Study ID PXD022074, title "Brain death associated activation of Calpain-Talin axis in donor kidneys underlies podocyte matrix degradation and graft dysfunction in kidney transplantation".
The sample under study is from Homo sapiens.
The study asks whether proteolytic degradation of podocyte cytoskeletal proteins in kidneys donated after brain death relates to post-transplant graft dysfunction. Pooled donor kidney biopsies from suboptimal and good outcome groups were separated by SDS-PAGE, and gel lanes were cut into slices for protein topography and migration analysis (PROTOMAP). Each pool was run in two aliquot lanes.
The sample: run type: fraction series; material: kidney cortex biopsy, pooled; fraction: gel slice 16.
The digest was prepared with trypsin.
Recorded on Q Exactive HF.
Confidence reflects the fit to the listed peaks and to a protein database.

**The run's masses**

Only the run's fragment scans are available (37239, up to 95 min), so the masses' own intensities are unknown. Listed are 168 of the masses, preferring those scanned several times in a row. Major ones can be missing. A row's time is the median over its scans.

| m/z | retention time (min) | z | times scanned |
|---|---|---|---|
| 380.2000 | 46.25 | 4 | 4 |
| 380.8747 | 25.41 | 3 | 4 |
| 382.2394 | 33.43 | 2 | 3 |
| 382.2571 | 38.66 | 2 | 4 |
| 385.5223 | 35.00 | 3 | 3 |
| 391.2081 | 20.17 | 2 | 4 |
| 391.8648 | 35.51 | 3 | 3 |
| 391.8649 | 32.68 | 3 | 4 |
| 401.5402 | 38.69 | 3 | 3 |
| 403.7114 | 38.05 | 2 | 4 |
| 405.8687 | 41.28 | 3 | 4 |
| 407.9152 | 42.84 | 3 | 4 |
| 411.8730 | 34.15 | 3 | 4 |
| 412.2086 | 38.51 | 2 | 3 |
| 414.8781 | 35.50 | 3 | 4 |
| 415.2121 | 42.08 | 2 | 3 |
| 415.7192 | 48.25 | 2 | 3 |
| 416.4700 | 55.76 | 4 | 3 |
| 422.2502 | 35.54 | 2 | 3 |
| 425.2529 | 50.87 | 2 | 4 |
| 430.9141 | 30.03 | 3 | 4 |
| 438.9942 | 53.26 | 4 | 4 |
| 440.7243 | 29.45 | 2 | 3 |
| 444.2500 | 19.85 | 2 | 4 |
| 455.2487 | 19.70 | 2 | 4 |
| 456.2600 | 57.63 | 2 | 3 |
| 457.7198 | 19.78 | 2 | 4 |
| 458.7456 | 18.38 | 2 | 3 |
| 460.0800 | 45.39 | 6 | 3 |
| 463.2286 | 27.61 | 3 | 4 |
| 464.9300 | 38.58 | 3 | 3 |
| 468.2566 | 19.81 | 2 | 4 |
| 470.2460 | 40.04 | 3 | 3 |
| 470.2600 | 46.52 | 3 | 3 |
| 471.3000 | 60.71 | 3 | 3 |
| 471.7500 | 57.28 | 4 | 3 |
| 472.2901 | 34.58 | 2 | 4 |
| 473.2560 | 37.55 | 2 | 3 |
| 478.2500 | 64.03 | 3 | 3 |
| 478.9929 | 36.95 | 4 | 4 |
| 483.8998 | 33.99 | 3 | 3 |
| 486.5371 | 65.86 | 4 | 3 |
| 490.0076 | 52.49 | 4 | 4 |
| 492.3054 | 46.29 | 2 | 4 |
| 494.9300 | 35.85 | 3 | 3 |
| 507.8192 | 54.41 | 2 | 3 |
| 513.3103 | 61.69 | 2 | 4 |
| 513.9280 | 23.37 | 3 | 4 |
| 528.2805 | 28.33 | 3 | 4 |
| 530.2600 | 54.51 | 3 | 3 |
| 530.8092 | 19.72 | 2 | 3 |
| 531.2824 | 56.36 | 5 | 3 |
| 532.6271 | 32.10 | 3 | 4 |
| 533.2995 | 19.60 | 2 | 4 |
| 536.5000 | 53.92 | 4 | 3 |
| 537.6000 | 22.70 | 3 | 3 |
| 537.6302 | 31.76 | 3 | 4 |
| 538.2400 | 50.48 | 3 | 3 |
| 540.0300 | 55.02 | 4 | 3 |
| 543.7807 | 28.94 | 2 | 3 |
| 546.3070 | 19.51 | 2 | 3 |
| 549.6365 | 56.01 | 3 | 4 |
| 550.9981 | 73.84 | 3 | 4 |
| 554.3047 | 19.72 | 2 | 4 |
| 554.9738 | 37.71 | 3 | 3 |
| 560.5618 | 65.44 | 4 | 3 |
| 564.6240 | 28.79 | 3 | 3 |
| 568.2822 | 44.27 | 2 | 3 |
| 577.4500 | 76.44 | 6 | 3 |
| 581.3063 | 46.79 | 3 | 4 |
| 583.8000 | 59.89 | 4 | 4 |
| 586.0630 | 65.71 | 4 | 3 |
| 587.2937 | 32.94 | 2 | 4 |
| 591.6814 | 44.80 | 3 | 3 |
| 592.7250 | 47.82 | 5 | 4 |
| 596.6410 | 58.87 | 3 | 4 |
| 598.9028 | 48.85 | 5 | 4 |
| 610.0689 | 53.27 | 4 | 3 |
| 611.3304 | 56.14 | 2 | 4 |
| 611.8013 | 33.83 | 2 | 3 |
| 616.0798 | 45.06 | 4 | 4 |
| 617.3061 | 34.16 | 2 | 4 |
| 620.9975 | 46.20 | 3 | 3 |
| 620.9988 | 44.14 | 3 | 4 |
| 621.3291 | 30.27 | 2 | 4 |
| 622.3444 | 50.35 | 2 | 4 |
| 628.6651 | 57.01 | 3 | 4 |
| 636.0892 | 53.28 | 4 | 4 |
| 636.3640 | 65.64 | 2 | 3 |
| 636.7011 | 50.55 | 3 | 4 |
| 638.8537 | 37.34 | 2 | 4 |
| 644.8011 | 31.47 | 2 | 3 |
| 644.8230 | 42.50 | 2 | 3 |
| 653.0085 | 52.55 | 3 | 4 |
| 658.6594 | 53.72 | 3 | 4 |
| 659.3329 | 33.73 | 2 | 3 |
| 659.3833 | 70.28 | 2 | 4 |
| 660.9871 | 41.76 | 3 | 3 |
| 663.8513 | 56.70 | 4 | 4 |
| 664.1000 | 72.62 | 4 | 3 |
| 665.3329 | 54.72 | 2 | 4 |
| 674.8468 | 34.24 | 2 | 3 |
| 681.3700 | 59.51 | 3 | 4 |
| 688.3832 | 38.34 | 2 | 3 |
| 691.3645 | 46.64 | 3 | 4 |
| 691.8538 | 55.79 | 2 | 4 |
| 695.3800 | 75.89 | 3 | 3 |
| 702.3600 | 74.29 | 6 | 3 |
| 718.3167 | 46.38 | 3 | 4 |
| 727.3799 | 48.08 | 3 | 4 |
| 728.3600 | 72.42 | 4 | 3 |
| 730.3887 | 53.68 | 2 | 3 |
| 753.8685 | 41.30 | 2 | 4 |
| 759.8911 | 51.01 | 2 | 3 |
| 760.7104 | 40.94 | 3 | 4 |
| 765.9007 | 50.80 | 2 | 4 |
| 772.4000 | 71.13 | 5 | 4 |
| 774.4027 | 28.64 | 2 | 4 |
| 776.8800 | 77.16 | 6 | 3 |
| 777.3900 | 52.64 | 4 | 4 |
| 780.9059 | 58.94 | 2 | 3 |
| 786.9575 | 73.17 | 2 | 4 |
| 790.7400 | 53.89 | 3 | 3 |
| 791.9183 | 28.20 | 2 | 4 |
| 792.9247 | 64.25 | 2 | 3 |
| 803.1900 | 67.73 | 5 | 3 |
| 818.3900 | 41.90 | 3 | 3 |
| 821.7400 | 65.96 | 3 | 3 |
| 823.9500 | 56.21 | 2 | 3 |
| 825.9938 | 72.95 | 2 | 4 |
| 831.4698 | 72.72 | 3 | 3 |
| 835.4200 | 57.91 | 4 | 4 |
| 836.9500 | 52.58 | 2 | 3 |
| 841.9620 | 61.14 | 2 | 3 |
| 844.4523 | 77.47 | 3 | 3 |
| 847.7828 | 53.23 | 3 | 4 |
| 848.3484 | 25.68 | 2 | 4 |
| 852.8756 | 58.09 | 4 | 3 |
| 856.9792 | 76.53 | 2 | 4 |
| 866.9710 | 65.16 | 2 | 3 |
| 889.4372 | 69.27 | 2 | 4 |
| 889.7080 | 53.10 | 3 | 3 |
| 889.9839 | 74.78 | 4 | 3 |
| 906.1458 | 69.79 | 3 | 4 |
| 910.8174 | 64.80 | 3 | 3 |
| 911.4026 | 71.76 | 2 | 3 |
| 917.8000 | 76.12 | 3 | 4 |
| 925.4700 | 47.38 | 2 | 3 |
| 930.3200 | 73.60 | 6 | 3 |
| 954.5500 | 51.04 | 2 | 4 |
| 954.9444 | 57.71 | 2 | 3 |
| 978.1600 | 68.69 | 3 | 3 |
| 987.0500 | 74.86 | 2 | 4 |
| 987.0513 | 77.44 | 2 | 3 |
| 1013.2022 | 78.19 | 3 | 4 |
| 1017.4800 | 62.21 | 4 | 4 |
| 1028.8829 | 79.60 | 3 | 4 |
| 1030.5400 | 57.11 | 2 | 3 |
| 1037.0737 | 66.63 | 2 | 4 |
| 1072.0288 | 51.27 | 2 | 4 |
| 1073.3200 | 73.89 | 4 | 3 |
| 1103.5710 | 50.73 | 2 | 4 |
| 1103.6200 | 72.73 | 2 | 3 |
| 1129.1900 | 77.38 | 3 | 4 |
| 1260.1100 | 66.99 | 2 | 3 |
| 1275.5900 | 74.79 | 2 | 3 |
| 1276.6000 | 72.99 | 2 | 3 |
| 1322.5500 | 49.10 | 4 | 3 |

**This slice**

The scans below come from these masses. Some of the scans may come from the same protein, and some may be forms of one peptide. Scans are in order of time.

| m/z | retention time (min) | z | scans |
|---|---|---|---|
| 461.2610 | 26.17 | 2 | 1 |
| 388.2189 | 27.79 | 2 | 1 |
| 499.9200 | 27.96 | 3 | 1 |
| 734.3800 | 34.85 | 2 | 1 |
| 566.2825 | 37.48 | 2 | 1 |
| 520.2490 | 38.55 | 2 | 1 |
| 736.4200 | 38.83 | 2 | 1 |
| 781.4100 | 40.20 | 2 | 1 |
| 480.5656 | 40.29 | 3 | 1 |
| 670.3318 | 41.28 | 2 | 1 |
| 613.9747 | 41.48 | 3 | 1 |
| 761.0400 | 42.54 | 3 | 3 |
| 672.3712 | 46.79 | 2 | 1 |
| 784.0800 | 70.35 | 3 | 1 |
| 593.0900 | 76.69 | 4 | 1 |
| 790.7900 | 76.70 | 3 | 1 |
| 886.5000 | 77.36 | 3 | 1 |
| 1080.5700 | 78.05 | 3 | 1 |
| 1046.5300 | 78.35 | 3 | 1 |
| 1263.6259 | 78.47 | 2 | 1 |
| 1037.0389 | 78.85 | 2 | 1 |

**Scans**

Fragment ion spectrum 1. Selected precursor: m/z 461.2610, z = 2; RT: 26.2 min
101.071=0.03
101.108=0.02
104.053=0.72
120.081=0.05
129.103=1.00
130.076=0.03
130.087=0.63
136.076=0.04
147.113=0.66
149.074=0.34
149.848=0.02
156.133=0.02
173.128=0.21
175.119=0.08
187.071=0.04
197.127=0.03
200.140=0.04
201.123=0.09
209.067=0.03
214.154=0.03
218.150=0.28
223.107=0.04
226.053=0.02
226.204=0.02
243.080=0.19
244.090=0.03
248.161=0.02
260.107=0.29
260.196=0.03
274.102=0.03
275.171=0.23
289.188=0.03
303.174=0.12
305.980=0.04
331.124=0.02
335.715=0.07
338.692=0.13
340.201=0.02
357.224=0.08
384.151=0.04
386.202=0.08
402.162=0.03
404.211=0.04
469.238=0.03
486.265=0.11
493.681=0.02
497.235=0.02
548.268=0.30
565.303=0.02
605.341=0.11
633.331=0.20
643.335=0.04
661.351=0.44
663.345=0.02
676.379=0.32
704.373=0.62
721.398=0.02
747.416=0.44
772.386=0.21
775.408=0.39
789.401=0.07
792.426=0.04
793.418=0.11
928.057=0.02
Top hit: SIREFAAK
Chance of being right: 0.99
Fragment annotation:
101.071=0.03 unassigned
101.108=0.02 K immonium
104.053=0.72 unassigned
120.081=0.05 F immonium
129.103=1.00 y1-H2O
130.076=0.03 unassigned
130.087=0.63 y1-NH3
136.076=0.04 unassigned
147.113=0.66 y1
149.074=0.34 unassigned
149.848=0.02 unassigned
156.133=0.02 unassigned
173.128=0.21 a2
175.119=0.08 unassigned
187.071=0.04 unassigned
197.127=0.03 unassigned
200.140=0.04 y2-H2O
201.123=0.09 b2
209.067=0.03 unassigned
214.154=0.03 unassigned
218.150=0.28 y2
223.107=0.04 unassigned
226.053=0.02 unassigned
226.204=0.02 unassigned
243.080=0.19 unassigned
244.090=0.03 unassigned
248.161=0.02 unassigned
260.107=0.29 unassigned
260.196=0.03 unassigned
274.102=0.03 unassigned
275.171=0.23 unassigned
289.188=0.03 y3
303.174=0.12 unassigned
305.980=0.04 unassigned
331.124=0.02 unassigned
335.715=0.07 unassigned
338.692=0.13 unassigned
340.201=0.02 b3-NH3
357.224=0.08 b3
384.151=0.04 unassigned
386.202=0.08 unassigned
402.162=0.03 unassigned
404.211=0.04 unassigned
469.238=0.03 b4-NH3
486.265=0.11 b4
493.681=0.02 unassigned
497.235=0.02 unassigned
548.268=0.30 y5-NH3
565.303=0.02 y5
605.341=0.11 a5
633.331=0.20 b5
643.335=0.04 unassigned
661.351=0.44 unassigned
663.345=0.02 unassigned
676.379=0.32 a6
704.373=0.62 b6
721.398=0.02 y6
747.416=0.44 a7
772.386=0.21 unassigned
775.408=0.39 b7
789.401=0.07 unassigned
792.426=0.04 unassigned
793.418=0.11 unassigned
928.057=0.02 unassigned

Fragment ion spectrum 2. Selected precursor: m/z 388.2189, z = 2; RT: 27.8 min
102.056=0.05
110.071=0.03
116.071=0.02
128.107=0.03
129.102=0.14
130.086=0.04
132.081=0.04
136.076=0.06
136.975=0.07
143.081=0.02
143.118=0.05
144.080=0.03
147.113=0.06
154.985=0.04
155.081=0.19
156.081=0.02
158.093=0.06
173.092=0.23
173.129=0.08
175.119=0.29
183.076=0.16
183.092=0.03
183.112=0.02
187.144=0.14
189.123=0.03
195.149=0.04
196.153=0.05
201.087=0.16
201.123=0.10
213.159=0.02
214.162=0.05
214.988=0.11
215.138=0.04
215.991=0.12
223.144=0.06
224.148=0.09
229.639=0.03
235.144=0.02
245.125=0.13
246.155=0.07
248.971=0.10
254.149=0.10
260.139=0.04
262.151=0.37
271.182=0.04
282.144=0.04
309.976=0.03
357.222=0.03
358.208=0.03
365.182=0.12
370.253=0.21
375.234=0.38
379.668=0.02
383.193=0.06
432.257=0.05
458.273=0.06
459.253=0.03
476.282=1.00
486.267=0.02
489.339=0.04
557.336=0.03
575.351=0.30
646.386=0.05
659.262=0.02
Top hit: EAVTLSR
Chance of being right: 0.99
Fragment annotation:
102.056=0.05 a1
110.071=0.03 unassigned
116.071=0.02 unassigned
128.107=0.03 unassigned
129.102=0.14 unassigned
130.086=0.04 unassigned
132.081=0.04 unassigned
136.076=0.06 unassigned
136.975=0.07 unassigned
143.081=0.02 unassigned
143.118=0.05 unassigned
144.080=0.03 unassigned
147.113=0.06 unassigned
154.985=0.04 unassigned
155.081=0.19 unassigned
156.081=0.02 unassigned
158.093=0.06 y1-NH3
173.092=0.23 a2
173.129=0.08 internal VT-CO
175.119=0.29 y1
183.076=0.16 b2-H2O
183.092=0.03 unassigned
183.112=0.02 internal VT-H2O
187.144=0.14 internal TL-CO
189.123=0.03 unassigned
195.149=0.04 unassigned
196.153=0.05 unassigned
201.087=0.16 b2
201.123=0.10 internal VT
213.159=0.02 unassigned
214.162=0.05 unassigned
214.988=0.11 unassigned
215.138=0.04 internal TL
215.991=0.12 unassigned
223.144=0.06 unassigned
224.148=0.09 unassigned
229.639=0.03 y4-H2O(2+)
235.144=0.02 unassigned
245.125=0.13 y2-NH3
246.155=0.07 unassigned
248.971=0.10 unassigned
254.149=0.10 unassigned
260.139=0.04 unassigned
262.151=0.37 y2
271.182=0.04 unassigned
282.144=0.04 b3-H2O
309.976=0.03 unassigned
357.222=0.03 y3-H2O
358.208=0.03 y3-NH3
365.182=0.12 unassigned
370.253=0.21 unassigned
375.234=0.38 y3
379.668=0.02 unassigned
383.193=0.06 b4-H2O
432.257=0.05 unassigned
458.273=0.06 y4-H2O
459.253=0.03 y4-NH3
476.282=1.00 y4
486.267=0.02 unassigned
489.339=0.04 unassigned
557.336=0.03 y5-H2O
575.351=0.30 y5
646.386=0.05 y6
659.262=0.02 unassigned

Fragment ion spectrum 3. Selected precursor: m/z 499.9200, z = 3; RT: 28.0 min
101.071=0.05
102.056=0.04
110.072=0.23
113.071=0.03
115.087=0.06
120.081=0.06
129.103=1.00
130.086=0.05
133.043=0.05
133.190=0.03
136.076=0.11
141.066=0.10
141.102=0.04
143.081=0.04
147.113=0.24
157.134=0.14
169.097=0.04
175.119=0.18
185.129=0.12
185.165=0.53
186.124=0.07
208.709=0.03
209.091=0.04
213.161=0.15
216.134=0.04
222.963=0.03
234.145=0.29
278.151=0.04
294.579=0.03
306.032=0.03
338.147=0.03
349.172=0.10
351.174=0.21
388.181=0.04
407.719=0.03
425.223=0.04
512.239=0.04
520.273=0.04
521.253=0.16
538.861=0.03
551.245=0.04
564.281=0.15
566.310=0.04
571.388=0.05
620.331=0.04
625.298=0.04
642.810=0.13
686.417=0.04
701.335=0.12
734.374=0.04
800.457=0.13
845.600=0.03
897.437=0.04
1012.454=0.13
Top hit: no confident match

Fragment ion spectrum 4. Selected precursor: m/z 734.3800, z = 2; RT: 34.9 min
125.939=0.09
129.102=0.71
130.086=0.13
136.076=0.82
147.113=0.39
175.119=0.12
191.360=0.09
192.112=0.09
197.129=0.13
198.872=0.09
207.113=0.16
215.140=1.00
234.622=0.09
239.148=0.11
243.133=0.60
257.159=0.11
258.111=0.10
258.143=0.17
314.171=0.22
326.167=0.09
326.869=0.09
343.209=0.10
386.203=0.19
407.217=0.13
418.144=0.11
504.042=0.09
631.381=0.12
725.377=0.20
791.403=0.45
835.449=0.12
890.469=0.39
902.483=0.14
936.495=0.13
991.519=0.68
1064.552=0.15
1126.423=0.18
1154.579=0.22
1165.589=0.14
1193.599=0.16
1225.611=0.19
Top hit: ELAYTVC[Carbamidomethyl]QEVKK
Chance of being right: 0.99
Fragment annotation:
125.939=0.09 unassigned
129.102=0.71 y1-H2O
130.086=0.13 y1-NH3
136.076=0.82 Y immonium
147.113=0.39 y1
175.119=0.12 unassigned
191.360=0.09 unassigned
192.112=0.09 unassigned
197.129=0.13 unassigned
198.872=0.09 unassigned
207.113=0.16 unassigned
215.140=1.00 a2
234.622=0.09 unassigned
239.148=0.11 unassigned
243.133=0.60 b2
257.159=0.11 unassigned
258.111=0.10 unassigned
258.143=0.17 unassigned
314.171=0.22 b3
326.167=0.09 unassigned
326.869=0.09 unassigned
343.209=0.10 unassigned
386.203=0.19 unassigned
407.217=0.13 unassigned
418.144=0.11 unassigned
504.042=0.09 unassigned
631.381=0.12 y5
725.377=0.20 precursor-H2O(2+)
791.403=0.45 y6
835.449=0.12 unassigned
890.469=0.39 y7
902.483=0.14 unassigned
936.495=0.13 unassigned
991.519=0.68 y8
1064.552=0.15 unassigned
1126.423=0.18 unassigned
1154.579=0.22 y9
1165.589=0.14 unassigned
1193.599=0.16 unassigned
1225.611=0.19 y10

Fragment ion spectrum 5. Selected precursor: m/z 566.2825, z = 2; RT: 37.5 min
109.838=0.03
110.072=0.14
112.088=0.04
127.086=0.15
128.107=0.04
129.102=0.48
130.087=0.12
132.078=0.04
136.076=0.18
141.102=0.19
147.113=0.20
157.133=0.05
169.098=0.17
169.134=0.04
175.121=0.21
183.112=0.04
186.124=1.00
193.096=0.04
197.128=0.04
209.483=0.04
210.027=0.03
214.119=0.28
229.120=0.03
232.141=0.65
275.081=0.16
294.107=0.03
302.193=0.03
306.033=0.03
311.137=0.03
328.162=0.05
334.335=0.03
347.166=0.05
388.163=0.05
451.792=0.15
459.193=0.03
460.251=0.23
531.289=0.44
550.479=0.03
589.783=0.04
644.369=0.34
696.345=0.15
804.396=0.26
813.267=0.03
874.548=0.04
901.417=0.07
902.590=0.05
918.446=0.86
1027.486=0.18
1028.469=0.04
Top hit: NVNC[Carbamidomethyl]LALDGR
Chance of being right: 0.99
Fragment annotation:
109.838=0.03 unassigned
110.072=0.14 unassigned
112.088=0.04 R-NH3 immonium
127.086=0.15 unassigned
128.107=0.04 unassigned
129.102=0.48 unassigned
130.087=0.12 unassigned
132.078=0.04 unassigned
136.076=0.18 unassigned
141.102=0.19 unassigned
147.113=0.20 unassigned
157.133=0.05 unassigned
169.098=0.17 unassigned
169.134=0.04 unassigned
175.121=0.21 y1
183.112=0.04 unassigned
186.124=1.00 a2
193.096=0.04 unassigned
197.128=0.04 unassigned
209.483=0.04 unassigned
210.027=0.03 unassigned
214.119=0.28 b2
229.120=0.03 internal LD
232.141=0.65 y2
275.081=0.16 internal NC[Carbamidomethyl]
294.107=0.03 unassigned
302.193=0.03 unassigned
306.033=0.03 unassigned
311.137=0.03 b3-NH3
328.162=0.05 b3
334.335=0.03 unassigned
347.166=0.05 y3
388.163=0.05 internal NC[Carbamidomethyl]L
451.792=0.15 unassigned
459.193=0.03 unassigned
460.251=0.23 y4
531.289=0.44 y5
550.479=0.03 unassigned
589.783=0.04 unassigned
644.369=0.34 y6
696.345=0.15 unassigned
804.396=0.26 y7
813.267=0.03 unassigned
874.548=0.04 unassigned
901.417=0.07 y8-NH3
902.590=0.05 unassigned
918.446=0.86 y8
1027.486=0.18 unassigned
1028.469=0.04 unassigned

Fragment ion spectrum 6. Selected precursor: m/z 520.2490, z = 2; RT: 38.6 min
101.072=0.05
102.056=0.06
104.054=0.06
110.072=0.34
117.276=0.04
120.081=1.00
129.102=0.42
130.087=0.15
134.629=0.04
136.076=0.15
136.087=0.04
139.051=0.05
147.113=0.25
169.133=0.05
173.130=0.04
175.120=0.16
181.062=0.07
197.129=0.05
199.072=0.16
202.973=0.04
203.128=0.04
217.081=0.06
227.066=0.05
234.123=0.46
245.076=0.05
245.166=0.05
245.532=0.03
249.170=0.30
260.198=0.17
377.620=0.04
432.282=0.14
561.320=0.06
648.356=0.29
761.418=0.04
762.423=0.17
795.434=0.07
Top hit: EDFSEATLK
Chance of being right: 0.99
Fragment annotation:
101.072=0.05 unassigned
102.056=0.06 a1
104.054=0.06 unassigned
110.072=0.34 unassigned
117.276=0.04 unassigned
120.081=1.00 F immonium
129.102=0.42 y1-H2O
130.087=0.15 y1-NH3
134.629=0.04 unassigned
136.076=0.15 unassigned
136.087=0.04 unassigned
139.051=0.05 unassigned
147.113=0.25 y1
169.133=0.05 unassigned
173.130=0.04 unassigned
175.120=0.16 unassigned
181.062=0.07 unassigned
197.129=0.05 unassigned
199.072=0.16 unassigned
202.973=0.04 unassigned
203.128=0.04 unassigned
217.081=0.06 a2
227.066=0.05 b2-H2O
234.123=0.46 unassigned
245.076=0.05 b2
245.166=0.05 unassigned
245.532=0.03 unassigned
249.170=0.30 unassigned
260.198=0.17 y2
377.620=0.04 unassigned
432.282=0.14 y4
561.320=0.06 y5
648.356=0.29 y6
761.418=0.04 unassigned
762.423=0.17 unassigned
795.434=0.07 y7

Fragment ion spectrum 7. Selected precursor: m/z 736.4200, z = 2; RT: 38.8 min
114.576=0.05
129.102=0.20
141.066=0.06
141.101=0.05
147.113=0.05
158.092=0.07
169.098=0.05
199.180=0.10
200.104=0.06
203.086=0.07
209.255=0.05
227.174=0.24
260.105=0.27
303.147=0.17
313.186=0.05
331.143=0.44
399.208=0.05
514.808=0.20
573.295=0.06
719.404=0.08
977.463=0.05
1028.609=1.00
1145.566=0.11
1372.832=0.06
Top hit: MAGAIPLVTAGSQKK
Chance of being right: 0.90
Fragment annotation:
114.576=0.05 unassigned
129.102=0.20 y1-H2O
141.066=0.06 unassigned
141.101=0.05 unassigned
147.113=0.05 y1
158.092=0.07 unassigned
169.098=0.05 unassigned
199.180=0.10 unassigned
200.104=0.06 internal AGA
203.086=0.07 b2
209.255=0.05 unassigned
227.174=0.24 unassigned
260.105=0.27 b3
303.147=0.17 a4
313.186=0.05 internal AGAI
331.143=0.44 b4
399.208=0.05 unassigned
514.808=0.20 y10(2+)
573.295=0.06 unassigned
719.404=0.08 y7
977.463=0.05 unassigned
1028.609=1.00 y10
1145.566=0.11 unassigned
1372.832=0.06 unassigned

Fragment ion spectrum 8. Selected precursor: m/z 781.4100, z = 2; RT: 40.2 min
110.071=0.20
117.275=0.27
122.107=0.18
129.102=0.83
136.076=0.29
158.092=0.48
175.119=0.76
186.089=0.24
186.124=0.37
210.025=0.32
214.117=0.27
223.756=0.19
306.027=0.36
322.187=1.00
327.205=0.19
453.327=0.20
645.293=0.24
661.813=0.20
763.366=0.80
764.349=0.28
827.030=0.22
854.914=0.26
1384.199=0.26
Top hit: unidentified

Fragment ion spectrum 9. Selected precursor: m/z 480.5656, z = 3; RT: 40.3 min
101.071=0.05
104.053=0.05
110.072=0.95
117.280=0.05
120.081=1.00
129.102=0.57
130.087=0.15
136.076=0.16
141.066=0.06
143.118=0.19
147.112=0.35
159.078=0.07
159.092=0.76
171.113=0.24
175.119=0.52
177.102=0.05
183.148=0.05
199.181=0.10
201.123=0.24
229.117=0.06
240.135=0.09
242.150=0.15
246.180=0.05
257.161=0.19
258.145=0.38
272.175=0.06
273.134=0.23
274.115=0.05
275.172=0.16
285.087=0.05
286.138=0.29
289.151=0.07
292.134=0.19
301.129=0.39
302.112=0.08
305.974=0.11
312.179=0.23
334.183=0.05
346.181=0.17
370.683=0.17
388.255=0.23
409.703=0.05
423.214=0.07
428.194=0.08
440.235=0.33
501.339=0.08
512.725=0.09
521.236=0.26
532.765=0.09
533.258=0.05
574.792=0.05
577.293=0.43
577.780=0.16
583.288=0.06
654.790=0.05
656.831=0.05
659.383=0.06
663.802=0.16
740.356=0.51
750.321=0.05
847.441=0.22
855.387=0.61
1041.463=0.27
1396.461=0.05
Top hit: LGDLWDYHQHR
Chance of being right: 0.99
Fragment annotation:
101.071=0.05 Q immonium
104.053=0.05 unassigned
110.072=0.95 H immonium
117.280=0.05 unassigned
120.081=1.00 unassigned
129.102=0.57 unassigned
130.087=0.15 unassigned
136.076=0.16 Y immonium
141.066=0.06 unassigned
143.118=0.19 a2
147.112=0.35 unassigned
159.078=0.07 unassigned
159.092=0.76 W immonium
171.113=0.24 b2
175.119=0.52 y1
177.102=0.05 unassigned
183.148=0.05 unassigned
199.181=0.10 unassigned
201.123=0.24 internal DL-CO
229.117=0.06 internal DL
240.135=0.09 unassigned
242.150=0.15 unassigned
246.180=0.05 unassigned
257.161=0.19 unassigned
258.145=0.38 a3
272.175=0.06 unassigned
273.134=0.23 internal YH-CO
274.115=0.05 unassigned
275.172=0.16 unassigned
285.087=0.05 unassigned
286.138=0.29 b3
289.151=0.07 y4(2+)
292.134=0.19 unassigned
301.129=0.39 internal YH
302.112=0.08 internal WD
305.974=0.11 unassigned
312.179=0.23 y2
334.183=0.05 unassigned
346.181=0.17 unassigned
370.683=0.17 y5(2+)
388.255=0.23 unassigned
409.703=0.05 unassigned
423.214=0.07 y3-NH3
428.194=0.08 y6(2+)
440.235=0.33 y3
501.339=0.08 unassigned
512.725=0.09 y7-NH3(2+)
521.236=0.26 y7(2+)
532.765=0.09 unassigned
533.258=0.05 unassigned
574.792=0.05 unassigned
577.293=0.43 y4
577.780=0.16 y8(2+)
583.288=0.06 unassigned
654.790=0.05 y10-H2O(2+)
656.831=0.05 unassigned
659.383=0.06 unassigned
663.802=0.16 y10(2+)
740.356=0.51 y5
750.321=0.05 unassigned
847.441=0.22 unassigned
855.387=0.61 y6
1041.463=0.27 y7
1396.461=0.05 unassigned

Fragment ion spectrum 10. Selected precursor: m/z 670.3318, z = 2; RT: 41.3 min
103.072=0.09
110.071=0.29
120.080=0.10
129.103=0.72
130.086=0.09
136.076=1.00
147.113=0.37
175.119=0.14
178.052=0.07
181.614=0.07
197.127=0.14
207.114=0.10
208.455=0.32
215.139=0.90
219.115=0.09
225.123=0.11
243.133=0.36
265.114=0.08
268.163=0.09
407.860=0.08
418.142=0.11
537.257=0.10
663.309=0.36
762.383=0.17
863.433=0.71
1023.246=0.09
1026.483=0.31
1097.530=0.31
Against scan 4, the neutral mass is about 128.10 Da lighter. The peaks in common include scan 4's b2 and y1. Shifted by that mass: scan 4's y6 to 663.309 (y5 here), y7 to 762.383 (y6 here), y8 to 863.433 (y7 here), y9 to 1026.483 (y8 here), y10 to 1097.530 (y9 here).
Top hit: ELAYTVC[Carbamidomethyl]QEVK
Chance of being right: 0.99
Fragment annotation:
103.072=0.09 unassigned
110.071=0.29 unassigned
120.080=0.10 unassigned
129.103=0.72 y1-H2O
130.086=0.09 y1-NH3
136.076=1.00 Y immonium
147.113=0.37 y1
175.119=0.14 unassigned
178.052=0.07 unassigned
181.614=0.07 unassigned
197.127=0.14 unassigned
207.114=0.10 unassigned
208.455=0.32 unassigned
215.139=0.90 a2
219.115=0.09 unassigned
225.123=0.11 b2-H2O
243.133=0.36 b2
265.114=0.08 unassigned
268.163=0.09 unassigned
407.860=0.08 unassigned
418.142=0.11 internal C[Carbamidomethyl]QE
537.257=0.10 unassigned
663.309=0.36 y5
762.383=0.17 y6
863.433=0.71 y7
1023.246=0.09 unassigned
1026.483=0.31 y8
1097.530=0.31 y9

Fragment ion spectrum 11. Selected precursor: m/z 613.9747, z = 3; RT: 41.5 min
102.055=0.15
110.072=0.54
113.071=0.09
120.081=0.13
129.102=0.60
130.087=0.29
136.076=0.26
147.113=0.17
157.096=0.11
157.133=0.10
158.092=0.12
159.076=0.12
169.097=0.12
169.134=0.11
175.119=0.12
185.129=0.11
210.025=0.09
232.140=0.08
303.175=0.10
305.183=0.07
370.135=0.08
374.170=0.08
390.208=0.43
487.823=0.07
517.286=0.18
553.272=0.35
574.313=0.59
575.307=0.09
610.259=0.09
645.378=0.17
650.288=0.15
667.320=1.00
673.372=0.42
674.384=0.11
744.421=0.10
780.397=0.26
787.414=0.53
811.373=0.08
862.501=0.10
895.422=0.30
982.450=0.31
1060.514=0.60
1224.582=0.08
Top hit: NRFVGVNASDINYSAGR
Chance of being right: 0.99
Fragment annotation:
102.055=0.15 unassigned
110.072=0.54 unassigned
113.071=0.09 unassigned
120.081=0.13 F immonium
129.102=0.60 internal VG-CO
130.087=0.29 unassigned
136.076=0.26 Y immonium
147.113=0.17 unassigned
157.096=0.11 internal VG
157.133=0.10 unassigned
158.092=0.12 y1-NH3
159.076=0.12 internal AS
169.097=0.12 unassigned
169.134=0.11 unassigned
175.119=0.12 y1
185.129=0.11 unassigned
210.025=0.09 unassigned
232.140=0.08 y2
303.175=0.10 y3
305.183=0.07 unassigned
370.135=0.08 unassigned
374.170=0.08 unassigned
390.208=0.43 y4
487.823=0.07 unassigned
517.286=0.18 b4
553.272=0.35 y5
574.313=0.59 b5
575.307=0.09 unassigned
610.259=0.09 unassigned
645.378=0.17 a6
650.288=0.15 y6-NH3
667.320=1.00 y6
673.372=0.42 b6
674.384=0.11 unassigned
744.421=0.10 unassigned
780.397=0.26 y7
787.414=0.53 b7
811.373=0.08 unassigned
862.501=0.10 unassigned
895.422=0.30 y8
982.450=0.31 y9
1060.514=0.60 b10
1224.582=0.08 unassigned

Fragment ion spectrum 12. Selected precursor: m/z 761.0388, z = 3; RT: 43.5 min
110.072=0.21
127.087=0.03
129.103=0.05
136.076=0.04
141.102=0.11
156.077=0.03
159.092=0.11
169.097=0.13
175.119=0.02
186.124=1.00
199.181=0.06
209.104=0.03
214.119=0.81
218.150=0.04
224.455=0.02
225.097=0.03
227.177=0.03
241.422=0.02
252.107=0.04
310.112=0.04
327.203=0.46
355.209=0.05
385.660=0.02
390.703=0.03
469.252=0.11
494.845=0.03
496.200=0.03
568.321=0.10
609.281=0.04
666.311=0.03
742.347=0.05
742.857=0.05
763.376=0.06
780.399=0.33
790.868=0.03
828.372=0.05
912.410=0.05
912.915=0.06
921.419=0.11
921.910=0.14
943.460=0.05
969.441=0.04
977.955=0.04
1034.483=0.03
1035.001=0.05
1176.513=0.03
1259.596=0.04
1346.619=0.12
Top hit: NVIIWGN[Deamidated]HSSTQYPDVNHAK
Chance of being right: 0.95
Fragment annotation:
110.072=0.21 H immonium
127.087=0.03 unassigned
129.103=0.05 y1-H2O
136.076=0.04 Y immonium
141.102=0.11 unassigned
156.077=0.03 unassigned
159.092=0.11 W immonium
169.097=0.13 unassigned
175.119=0.02 unassigned
186.124=1.00 a2
199.181=0.06 internal II-CO
209.104=0.03 internal HA
214.119=0.81 b2
218.150=0.04 y2
224.455=0.02 unassigned
225.097=0.03 internal HS
227.177=0.03 internal II
241.422=0.02 unassigned
252.107=0.04 internal NH
310.112=0.04 internal GN[Deamidated]H
327.203=0.46 b3
355.209=0.05 y3
385.660=0.02 unassigned
390.703=0.03 y7(2+)
469.252=0.11 y4
494.845=0.03 unassigned
496.200=0.03 unassigned
568.321=0.10 y5
609.281=0.04 unassigned
666.311=0.03 unassigned
742.347=0.05 y13(2+)
742.857=0.05 unassigned
763.376=0.06 y7-NH3
780.399=0.33 y7
790.868=0.03 b14-H2O(2+)
828.372=0.05 y15(2+)
912.410=0.05 y16-H2O(2+)
912.915=0.06 y16-H2O(2+) 13C
921.419=0.11 y16(2+)
921.910=0.14 unassigned
943.460=0.05 y8
969.441=0.04 y17-NH3(2+)
977.955=0.04 y17(2+)
1034.483=0.03 unassigned
1035.001=0.05 unassigned
1176.513=0.03 unassigned
1259.596=0.04 y11
1346.619=0.12 y12

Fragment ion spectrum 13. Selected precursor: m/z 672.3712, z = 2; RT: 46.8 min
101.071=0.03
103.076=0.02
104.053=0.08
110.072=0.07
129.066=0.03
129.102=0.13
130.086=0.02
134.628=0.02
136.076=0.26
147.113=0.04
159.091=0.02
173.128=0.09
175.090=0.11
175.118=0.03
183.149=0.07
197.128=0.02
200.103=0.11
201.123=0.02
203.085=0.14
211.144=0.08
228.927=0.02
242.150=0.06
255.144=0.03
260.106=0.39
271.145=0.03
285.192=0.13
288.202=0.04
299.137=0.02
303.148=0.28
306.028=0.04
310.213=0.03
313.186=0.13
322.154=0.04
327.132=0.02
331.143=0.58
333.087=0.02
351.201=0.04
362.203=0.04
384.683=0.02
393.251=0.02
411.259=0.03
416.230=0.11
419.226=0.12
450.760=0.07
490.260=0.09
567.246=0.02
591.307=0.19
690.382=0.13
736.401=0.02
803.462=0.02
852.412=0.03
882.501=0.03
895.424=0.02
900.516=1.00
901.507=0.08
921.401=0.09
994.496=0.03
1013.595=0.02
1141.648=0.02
Against scan 7, the neutral mass is about 128.10 Da lighter. Shared peaks include that scan's b2, b3, b4 and y1. Shifted by that mass, divided by the ion's charge: that scan's y7 to 591.307 (y6 here), y10 to 900.516 (y9 here), y10(2+) to 450.760 (y9(2+) here).
Top hit: MAGAIPLVTAGSQK
Chance of being right: 0.99
Fragment annotation:
101.071=0.03 Q immonium
103.076=0.02 unassigned
104.053=0.08 M immonium
110.072=0.07 unassigned
129.066=0.03 internal AG
129.102=0.13 y1-H2O
130.086=0.02 y1-NH3
134.628=0.02 unassigned
136.076=0.26 unassigned
147.113=0.04 y1
159.091=0.02 unassigned
173.128=0.09 internal VT-CO
175.090=0.11 a2
175.118=0.03 unassigned
183.149=0.07 internal IP-CO
197.128=0.02 unassigned
200.103=0.11 internal AGA
201.123=0.02 internal VT
203.085=0.14 b2
211.144=0.08 internal IP
228.927=0.02 unassigned
242.150=0.06 internal GAI
255.144=0.03 unassigned
260.106=0.39 b3
271.145=0.03 unassigned
285.192=0.13 unassigned
288.202=0.04 unassigned
299.137=0.02 unassigned
303.148=0.28 a4
306.028=0.04 unassigned
310.213=0.03 internal PLV
313.186=0.13 internal AGAI
322.154=0.04 unassigned
327.132=0.02 unassigned
331.143=0.58 b4
333.087=0.02 unassigned
351.201=0.04 unassigned
362.203=0.04 y3
384.683=0.02 unassigned
393.251=0.02 unassigned
411.259=0.03 internal PLVT
416.230=0.11 unassigned
419.226=0.12 y4
450.760=0.07 y9(2+)
490.260=0.09 y5
567.246=0.02 unassigned
591.307=0.19 y6
690.382=0.13 y7
736.401=0.02 unassigned
803.462=0.02 y8
852.412=0.03 unassigned
882.501=0.03 y9-H2O
895.424=0.02 unassigned
900.516=1.00 y9
901.507=0.08 unassigned
921.401=0.09 unassigned
994.496=0.03 unassigned
1013.595=0.02 y10
1141.648=0.02 y12

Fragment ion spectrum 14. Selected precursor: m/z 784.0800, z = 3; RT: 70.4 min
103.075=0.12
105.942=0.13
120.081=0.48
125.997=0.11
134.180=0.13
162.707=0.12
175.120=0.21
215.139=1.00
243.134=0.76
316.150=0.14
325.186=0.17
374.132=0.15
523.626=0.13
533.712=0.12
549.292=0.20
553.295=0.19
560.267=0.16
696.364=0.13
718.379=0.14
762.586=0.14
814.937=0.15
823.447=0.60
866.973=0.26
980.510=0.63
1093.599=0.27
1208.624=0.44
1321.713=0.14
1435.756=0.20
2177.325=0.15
Top hit: LEFDLSPLNLDIGQVYKETR
Chance of being right: 0.99
Fragment annotation:
103.075=0.12 unassigned
105.942=0.13 unassigned
120.081=0.48 F immonium
125.997=0.11 unassigned
134.180=0.13 unassigned
162.707=0.12 unassigned
175.120=0.21 y1
215.139=1.00 a2
243.134=0.76 b2
316.150=0.14 internal DLS
325.186=0.17 internal PLN
374.132=0.15 unassigned
523.626=0.13 unassigned
533.712=0.12 unassigned
549.292=0.20 unassigned
553.295=0.19 internal PLNLD
560.267=0.16 unassigned
696.364=0.13 y5
718.379=0.14 y12(2+)
762.586=0.14 unassigned
814.937=0.15 y14-NH3(2+)
823.447=0.60 y14(2+)
866.973=0.26 y15(2+)
980.510=0.63 y8
1093.599=0.27 y9
1208.624=0.44 y10
1321.713=0.14 y11
1435.756=0.20 y12
2177.325=0.15 unassigned

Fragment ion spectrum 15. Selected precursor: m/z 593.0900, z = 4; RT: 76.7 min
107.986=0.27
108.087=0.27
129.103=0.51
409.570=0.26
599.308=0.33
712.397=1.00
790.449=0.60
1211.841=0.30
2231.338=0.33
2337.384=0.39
Top hit: IRAEELLDGILDKIPTFQGLK
Chance of being right: 0.60
Could also be: none of these, probability 0.40
Fragment annotation:
107.986=0.27 unassigned
108.087=0.27 unassigned
129.103=0.51 y1-H2O
409.570=0.26 unassigned
599.308=0.33 b5
712.397=1.00 b6
790.449=0.60 y7
1211.841=0.30 unassigned
2231.338=0.33 unassigned
2337.384=0.39 unassigned

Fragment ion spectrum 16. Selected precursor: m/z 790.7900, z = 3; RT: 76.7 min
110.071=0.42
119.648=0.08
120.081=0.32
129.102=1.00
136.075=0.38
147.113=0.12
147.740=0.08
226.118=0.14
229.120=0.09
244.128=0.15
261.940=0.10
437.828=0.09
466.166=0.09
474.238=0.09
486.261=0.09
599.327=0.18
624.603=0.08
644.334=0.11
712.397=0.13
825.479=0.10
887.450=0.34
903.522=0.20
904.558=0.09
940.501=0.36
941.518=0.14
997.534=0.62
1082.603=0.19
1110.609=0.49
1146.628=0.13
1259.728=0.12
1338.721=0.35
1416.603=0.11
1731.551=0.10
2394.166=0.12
Top hit: IRAEELLDGILDKIPTFQGLK selected as M+1
Chance of being right: 0.90
Fragment annotation:
110.071=0.42 unassigned
119.648=0.08 unassigned
120.081=0.32 F immonium
129.102=1.00 y1-H2O
136.075=0.38 unassigned
147.113=0.12 y1
147.740=0.08 unassigned
226.118=0.14 unassigned
229.120=0.09 unassigned
244.128=0.15 unassigned
261.940=0.10 unassigned
437.828=0.09 unassigned
466.166=0.09 unassigned
474.238=0.09 unassigned
486.261=0.09 unassigned
599.327=0.18 unassigned
624.603=0.08 unassigned
644.334=0.11 internal PTFQGL
712.397=0.13 b6
825.479=0.10 b7
887.450=0.34 unassigned
903.522=0.20 y8
904.558=0.09 unassigned
940.501=0.36 b8
941.518=0.14 unassigned
997.534=0.62 b9
1082.603=0.19 unassigned
1110.609=0.49 b10
1146.628=0.13 unassigned
1259.728=0.12 y11
1338.721=0.35 b12
1416.603=0.11 unassigned
1731.551=0.10 unassigned
2394.166=0.12 unassigned

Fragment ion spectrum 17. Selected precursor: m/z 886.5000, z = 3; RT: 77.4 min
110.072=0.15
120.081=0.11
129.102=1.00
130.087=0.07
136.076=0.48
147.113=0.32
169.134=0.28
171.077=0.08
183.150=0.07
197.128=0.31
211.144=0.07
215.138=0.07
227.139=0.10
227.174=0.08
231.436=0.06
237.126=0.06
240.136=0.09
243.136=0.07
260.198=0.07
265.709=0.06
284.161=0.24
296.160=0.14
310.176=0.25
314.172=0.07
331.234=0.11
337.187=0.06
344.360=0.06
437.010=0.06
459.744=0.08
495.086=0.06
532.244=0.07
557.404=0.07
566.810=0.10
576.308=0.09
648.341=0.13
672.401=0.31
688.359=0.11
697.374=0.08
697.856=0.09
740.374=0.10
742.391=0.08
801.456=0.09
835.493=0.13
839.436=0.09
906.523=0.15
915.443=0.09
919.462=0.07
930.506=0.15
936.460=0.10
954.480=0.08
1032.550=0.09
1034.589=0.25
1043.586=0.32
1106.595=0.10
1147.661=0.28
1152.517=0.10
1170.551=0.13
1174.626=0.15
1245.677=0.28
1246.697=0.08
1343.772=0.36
Top hit: QKHDGTVGLLTYPVLQAADILLYK selected as M+1
Chance of being right: 0.85
Could also be: Q[Deamidated]KHDGTVGLLTYPVLQAADILLYK, probability 0.05
Either deamidation, or the instrument picked a heavier isotope.
Fragment annotation, taking the likeliest candidate:
110.072=0.15 H immonium
120.081=0.11 b2-H2O(2+)
129.102=1.00 y1-H2O
130.087=0.07 y1-NH3
136.076=0.48 Y immonium
147.113=0.32 y1
169.134=0.28 unassigned
171.077=0.08 unassigned
183.150=0.07 unassigned
197.128=0.31 unassigned
211.144=0.07 unassigned
215.138=0.07 unassigned
227.139=0.10 unassigned
227.174=0.08 unassigned
231.436=0.06 unassigned
237.126=0.06 unassigned
240.136=0.09 b2-NH3
243.136=0.07 unassigned
260.198=0.07 unassigned
265.709=0.06 unassigned
284.161=0.24 unassigned
296.160=0.14 unassigned
310.176=0.25 y2
314.172=0.07 unassigned
331.234=0.11 unassigned
337.187=0.06 unassigned
344.360=0.06 unassigned
437.010=0.06 unassigned
459.744=0.08 b9-H2O(2+)
495.086=0.06 unassigned
532.244=0.07 unassigned
557.404=0.07 unassigned
566.810=0.10 b11-H2O(2+)
576.308=0.09 unassigned
648.341=0.13 b12-H2O(2+)
672.401=0.31 y12(2+)
688.359=0.11 unassigned
697.374=0.08 unassigned
697.856=0.09 unassigned
740.374=0.10 unassigned
742.391=0.08 unassigned
801.456=0.09 unassigned
835.493=0.13 y7
839.436=0.09 unassigned
906.523=0.15 y8
915.443=0.09 unassigned
919.462=0.07 b9-NH3
930.506=0.15 unassigned
936.460=0.10 unassigned
954.480=0.08 unassigned
1032.550=0.09 b10-NH3
1034.589=0.25 y9
1043.586=0.32 unassigned
1106.595=0.10 unassigned
1147.661=0.28 unassigned
1152.517=0.10 unassigned
1170.551=0.13 unassigned
1174.626=0.15 unassigned
1245.677=0.28 unassigned
1246.697=0.08 unassigned
1343.772=0.36 unassigned

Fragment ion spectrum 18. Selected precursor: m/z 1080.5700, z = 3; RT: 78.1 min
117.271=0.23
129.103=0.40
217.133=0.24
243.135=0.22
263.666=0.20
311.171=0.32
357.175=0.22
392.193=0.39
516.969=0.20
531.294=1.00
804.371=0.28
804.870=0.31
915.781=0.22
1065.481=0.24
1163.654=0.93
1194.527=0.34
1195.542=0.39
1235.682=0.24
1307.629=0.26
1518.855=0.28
Top hit: ESQELAQHAAEIGADGIAVIAPFFLKPWTK selected as M+2
Chance of being right: 0.60
Could also be: none of these, probability 0.40
Fragment annotation:
117.271=0.23 unassigned
129.103=0.40 y1-H2O
217.133=0.24 unassigned
243.135=0.22 internal EL
263.666=0.20 unassigned
311.171=0.32 unassigned
357.175=0.22 internal IGAD
392.193=0.39 internal PFF
516.969=0.20 unassigned
531.294=1.00 y4
804.371=0.28 b16(2+)
804.870=0.31 b16(2+) 13C
915.781=0.22 unassigned
1065.481=0.24 b10
1163.654=0.93 y9
1194.527=0.34 b11
1195.542=0.39 unassigned
1235.682=0.24 unassigned
1307.629=0.26 b12
1518.855=0.28 unassigned

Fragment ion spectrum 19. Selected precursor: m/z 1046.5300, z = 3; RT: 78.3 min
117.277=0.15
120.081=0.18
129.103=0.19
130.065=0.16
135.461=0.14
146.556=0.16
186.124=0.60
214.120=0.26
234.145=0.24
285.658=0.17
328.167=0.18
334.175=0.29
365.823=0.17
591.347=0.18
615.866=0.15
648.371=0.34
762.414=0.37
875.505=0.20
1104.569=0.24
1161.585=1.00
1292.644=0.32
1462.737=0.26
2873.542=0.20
Top hit: NVNC[Carbamidomethyl]LALDGRWVLYGLMGGGDINGPLFSK selected as M+1
Chance of being right: 0.85
Could also be: none of these, probability 0.15
Fragment annotation:
117.277=0.15 unassigned
120.081=0.18 F immonium
129.103=0.19 y1-H2O
130.065=0.16 unassigned
135.461=0.14 unassigned
146.556=0.16 unassigned
186.124=0.60 a2
214.120=0.26 b2
234.145=0.24 y2
285.658=0.17 unassigned
328.167=0.18 b3
334.175=0.29 internal LYG
365.823=0.17 unassigned
591.347=0.18 y5
615.866=0.15 unassigned
648.371=0.34 y6
762.414=0.37 y7
875.505=0.20 y8
1104.569=0.24 y11
1161.585=1.00 y12
1292.644=0.32 y13
1462.737=0.26 y15
2873.542=0.20 unassigned

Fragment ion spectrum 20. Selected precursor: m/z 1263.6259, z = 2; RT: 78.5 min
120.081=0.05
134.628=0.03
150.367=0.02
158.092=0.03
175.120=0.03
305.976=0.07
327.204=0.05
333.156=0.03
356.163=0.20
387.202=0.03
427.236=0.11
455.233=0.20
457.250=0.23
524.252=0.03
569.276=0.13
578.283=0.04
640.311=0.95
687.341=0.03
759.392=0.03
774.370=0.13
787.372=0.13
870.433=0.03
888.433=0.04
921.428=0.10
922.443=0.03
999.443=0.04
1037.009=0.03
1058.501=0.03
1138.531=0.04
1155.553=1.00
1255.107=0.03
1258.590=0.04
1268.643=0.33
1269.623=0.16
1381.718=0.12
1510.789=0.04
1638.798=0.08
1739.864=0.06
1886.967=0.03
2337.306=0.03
Top hit: [Gln->pyro-Glu]-QMLVNAFTEQILPHFSTEGPQR
Chance of being right: 0.99
Fragment annotation:
120.081=0.05 F immonium
134.628=0.03 unassigned
150.367=0.02 unassigned
158.092=0.03 y1-NH3
175.120=0.03 y1
305.976=0.07 unassigned
327.204=0.05 internal LVN
333.156=0.03 internal NAF
356.163=0.20 b3
387.202=0.03 unassigned
427.236=0.11 a4
455.233=0.20 b4
457.250=0.23 y4
524.252=0.03 unassigned
569.276=0.13 b5
578.283=0.04 unassigned
640.311=0.95 b6
687.341=0.03 y6
759.392=0.03 unassigned
774.370=0.13 y7
787.372=0.13 b7
870.433=0.03 y15(2+)
888.433=0.04 b8
921.428=0.10 y8
922.443=0.03 unassigned
999.443=0.04 b9-H2O
1037.009=0.03 unassigned
1058.501=0.03 y9
1138.531=0.04 y10-NH3
1155.553=1.00 y10
1255.107=0.03 precursor-NH3(2+)
1258.590=0.04 b11
1268.643=0.33 y11
1269.623=0.16 unassigned
1381.718=0.12 y12
1510.789=0.04 unassigned
1638.798=0.08 y14
1739.864=0.06 y15
1886.967=0.03 y16
2337.306=0.03 unassigned

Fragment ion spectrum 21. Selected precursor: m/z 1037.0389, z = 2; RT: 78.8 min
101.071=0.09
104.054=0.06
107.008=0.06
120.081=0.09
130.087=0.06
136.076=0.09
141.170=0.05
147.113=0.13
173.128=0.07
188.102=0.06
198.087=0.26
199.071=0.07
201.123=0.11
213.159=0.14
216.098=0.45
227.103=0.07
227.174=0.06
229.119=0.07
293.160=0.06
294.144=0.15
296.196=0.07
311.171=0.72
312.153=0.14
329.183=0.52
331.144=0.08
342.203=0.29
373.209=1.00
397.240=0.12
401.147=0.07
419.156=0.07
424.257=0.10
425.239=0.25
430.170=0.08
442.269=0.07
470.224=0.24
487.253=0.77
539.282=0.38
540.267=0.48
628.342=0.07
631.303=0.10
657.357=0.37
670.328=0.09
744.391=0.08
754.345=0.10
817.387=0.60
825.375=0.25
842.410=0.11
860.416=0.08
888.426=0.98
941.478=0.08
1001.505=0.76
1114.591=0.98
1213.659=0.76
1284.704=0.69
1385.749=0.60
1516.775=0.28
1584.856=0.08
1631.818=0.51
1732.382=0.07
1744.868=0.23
Top hit: QSILDMTAVLLAC[Carbamidomethyl]GINPEK
Chance of being right: 0.99
Fragment annotation:
101.071=0.09 a1
104.054=0.06 M immonium
107.008=0.06 unassigned
120.081=0.09 unassigned
130.087=0.06 y1-NH3
136.076=0.09 unassigned
141.170=0.05 unassigned
147.113=0.13 y1
173.128=0.07 internal SI-CO
188.102=0.06 a2
198.087=0.26 b2-H2O
199.071=0.07 b2-NH3
201.123=0.11 internal SI
213.159=0.14 internal VL
216.098=0.45 b2
227.103=0.07 internal PE
227.174=0.06 internal IL
229.119=0.07 internal LD
293.160=0.06 unassigned
294.144=0.15 unassigned
296.196=0.07 unassigned
311.171=0.72 b3-H2O
312.153=0.14 b3-NH3
329.183=0.52 b3
331.144=0.08 internal C[Carbamidomethyl]GI
342.203=0.29 internal ILD
373.209=1.00 y3
397.240=0.12 unassigned
401.147=0.07 unassigned
419.156=0.07 unassigned
424.257=0.10 b4-H2O
425.239=0.25 b4-NH3
430.170=0.08 unassigned
442.269=0.07 b4
470.224=0.24 y4-NH3
487.253=0.77 y4
539.282=0.38 b5-H2O
540.267=0.48 b5-NH3
628.342=0.07 unassigned
631.303=0.10 unassigned
657.357=0.37 y6
670.328=0.09 b6-H2O
744.391=0.08 unassigned
754.345=0.10 unassigned
817.387=0.60 y7
825.375=0.25 unassigned
842.410=0.11 b8-H2O
860.416=0.08 b8
888.426=0.98 y8
941.478=0.08 b9-H2O
1001.505=0.76 y9
1114.591=0.98 y10
1213.659=0.76 y11
1284.704=0.69 y12
1385.749=0.60 y13
1516.775=0.28 y14
1584.856=0.08 unassigned
1631.818=0.51 y15
1732.382=0.07 unassigned
1744.868=0.23 unassigned

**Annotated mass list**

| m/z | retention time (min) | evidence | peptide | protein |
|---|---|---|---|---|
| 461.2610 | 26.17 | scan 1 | SIREFAAK | RDH13 |
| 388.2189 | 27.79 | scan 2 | EAVTLSR | PTGR3 |
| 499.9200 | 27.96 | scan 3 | unassigned | - |
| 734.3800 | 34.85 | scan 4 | ELAYTVC[Carbamidomethyl]QEVKK | WARS2 |
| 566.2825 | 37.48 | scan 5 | NVNC[Carbamidomethyl]LALDGR | TP53I3 |
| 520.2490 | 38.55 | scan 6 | EDFSEATLK | TP53I3 |
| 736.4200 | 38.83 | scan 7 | MAGAIPLVTAGSQKK | TP53I3 |
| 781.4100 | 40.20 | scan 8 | unassigned | - |
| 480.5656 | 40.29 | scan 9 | LGDLWDYHQHR | IBA57 |
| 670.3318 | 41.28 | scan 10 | ELAYTVC[Carbamidomethyl]QEVK | WARS2 |
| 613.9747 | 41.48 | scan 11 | NRFVGVNASDINYSAGR | PTGR3 |
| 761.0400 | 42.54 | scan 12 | NVIIWGN[Deamidated]HSSTQYPDVNHAK | MDH1 |
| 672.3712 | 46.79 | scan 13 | MAGAIPLVTAGSQK | TP53I3 |
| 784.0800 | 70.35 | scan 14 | LEFDLSPLNLDIGQVYKETR | AASDHPPT |
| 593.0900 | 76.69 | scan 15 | IRAEELLDGILDKIPTFQGLK (uncertain) | NPL, if the peptide is right |
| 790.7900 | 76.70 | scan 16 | IRAEELLDGILDKIPTFQGLK selected as M+1 | NPL |
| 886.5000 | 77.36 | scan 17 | QKHDGTVGLLTYPVLQAADILLYK selected as M+1 | WARS2 |
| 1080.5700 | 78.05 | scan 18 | ESQELAQHAAEIGADGIAVIAPFFLKPWTK selected as M+2 (uncertain) | NPL, if the peptide is right |
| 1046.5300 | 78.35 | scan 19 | NVNC[Carbamidomethyl]LALDGRWVLYGLMGGGDINGPLFSK selected as M+1 | TP53I3 |
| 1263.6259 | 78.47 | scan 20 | [Gln->pyro-Glu]-QMLVNAFTEQILPHFSTEGPQR | TP53I3 |
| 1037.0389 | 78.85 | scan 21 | QSILDMTAVLLAC[Carbamidomethyl]GINPEK | WARS2 |

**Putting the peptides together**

- Scans 2 and 11: 2 peptides of Prostaglandin reductase 3 (PTGR3, Q8N4Q0). These scans cover residues 47-53 and 69-85 of its 377 residues.
- Scans 4, 10, 17 and 21: 4 peptides of Tryptophan--tRNA ligase, mitochondrial (WARS2, Q9UGM6). These scans cover residues 90-108, 149-172 and 344-355 of its 360 residues.
- Scans 5, 6, 7, 13, 19 and 20: 6 peptides of Quinone oxidoreductase PIG3 (TP53I3, Q53FA7). These scans cover residues 163-177, 195-203, 225-253 and 275-296 of its 332 residues.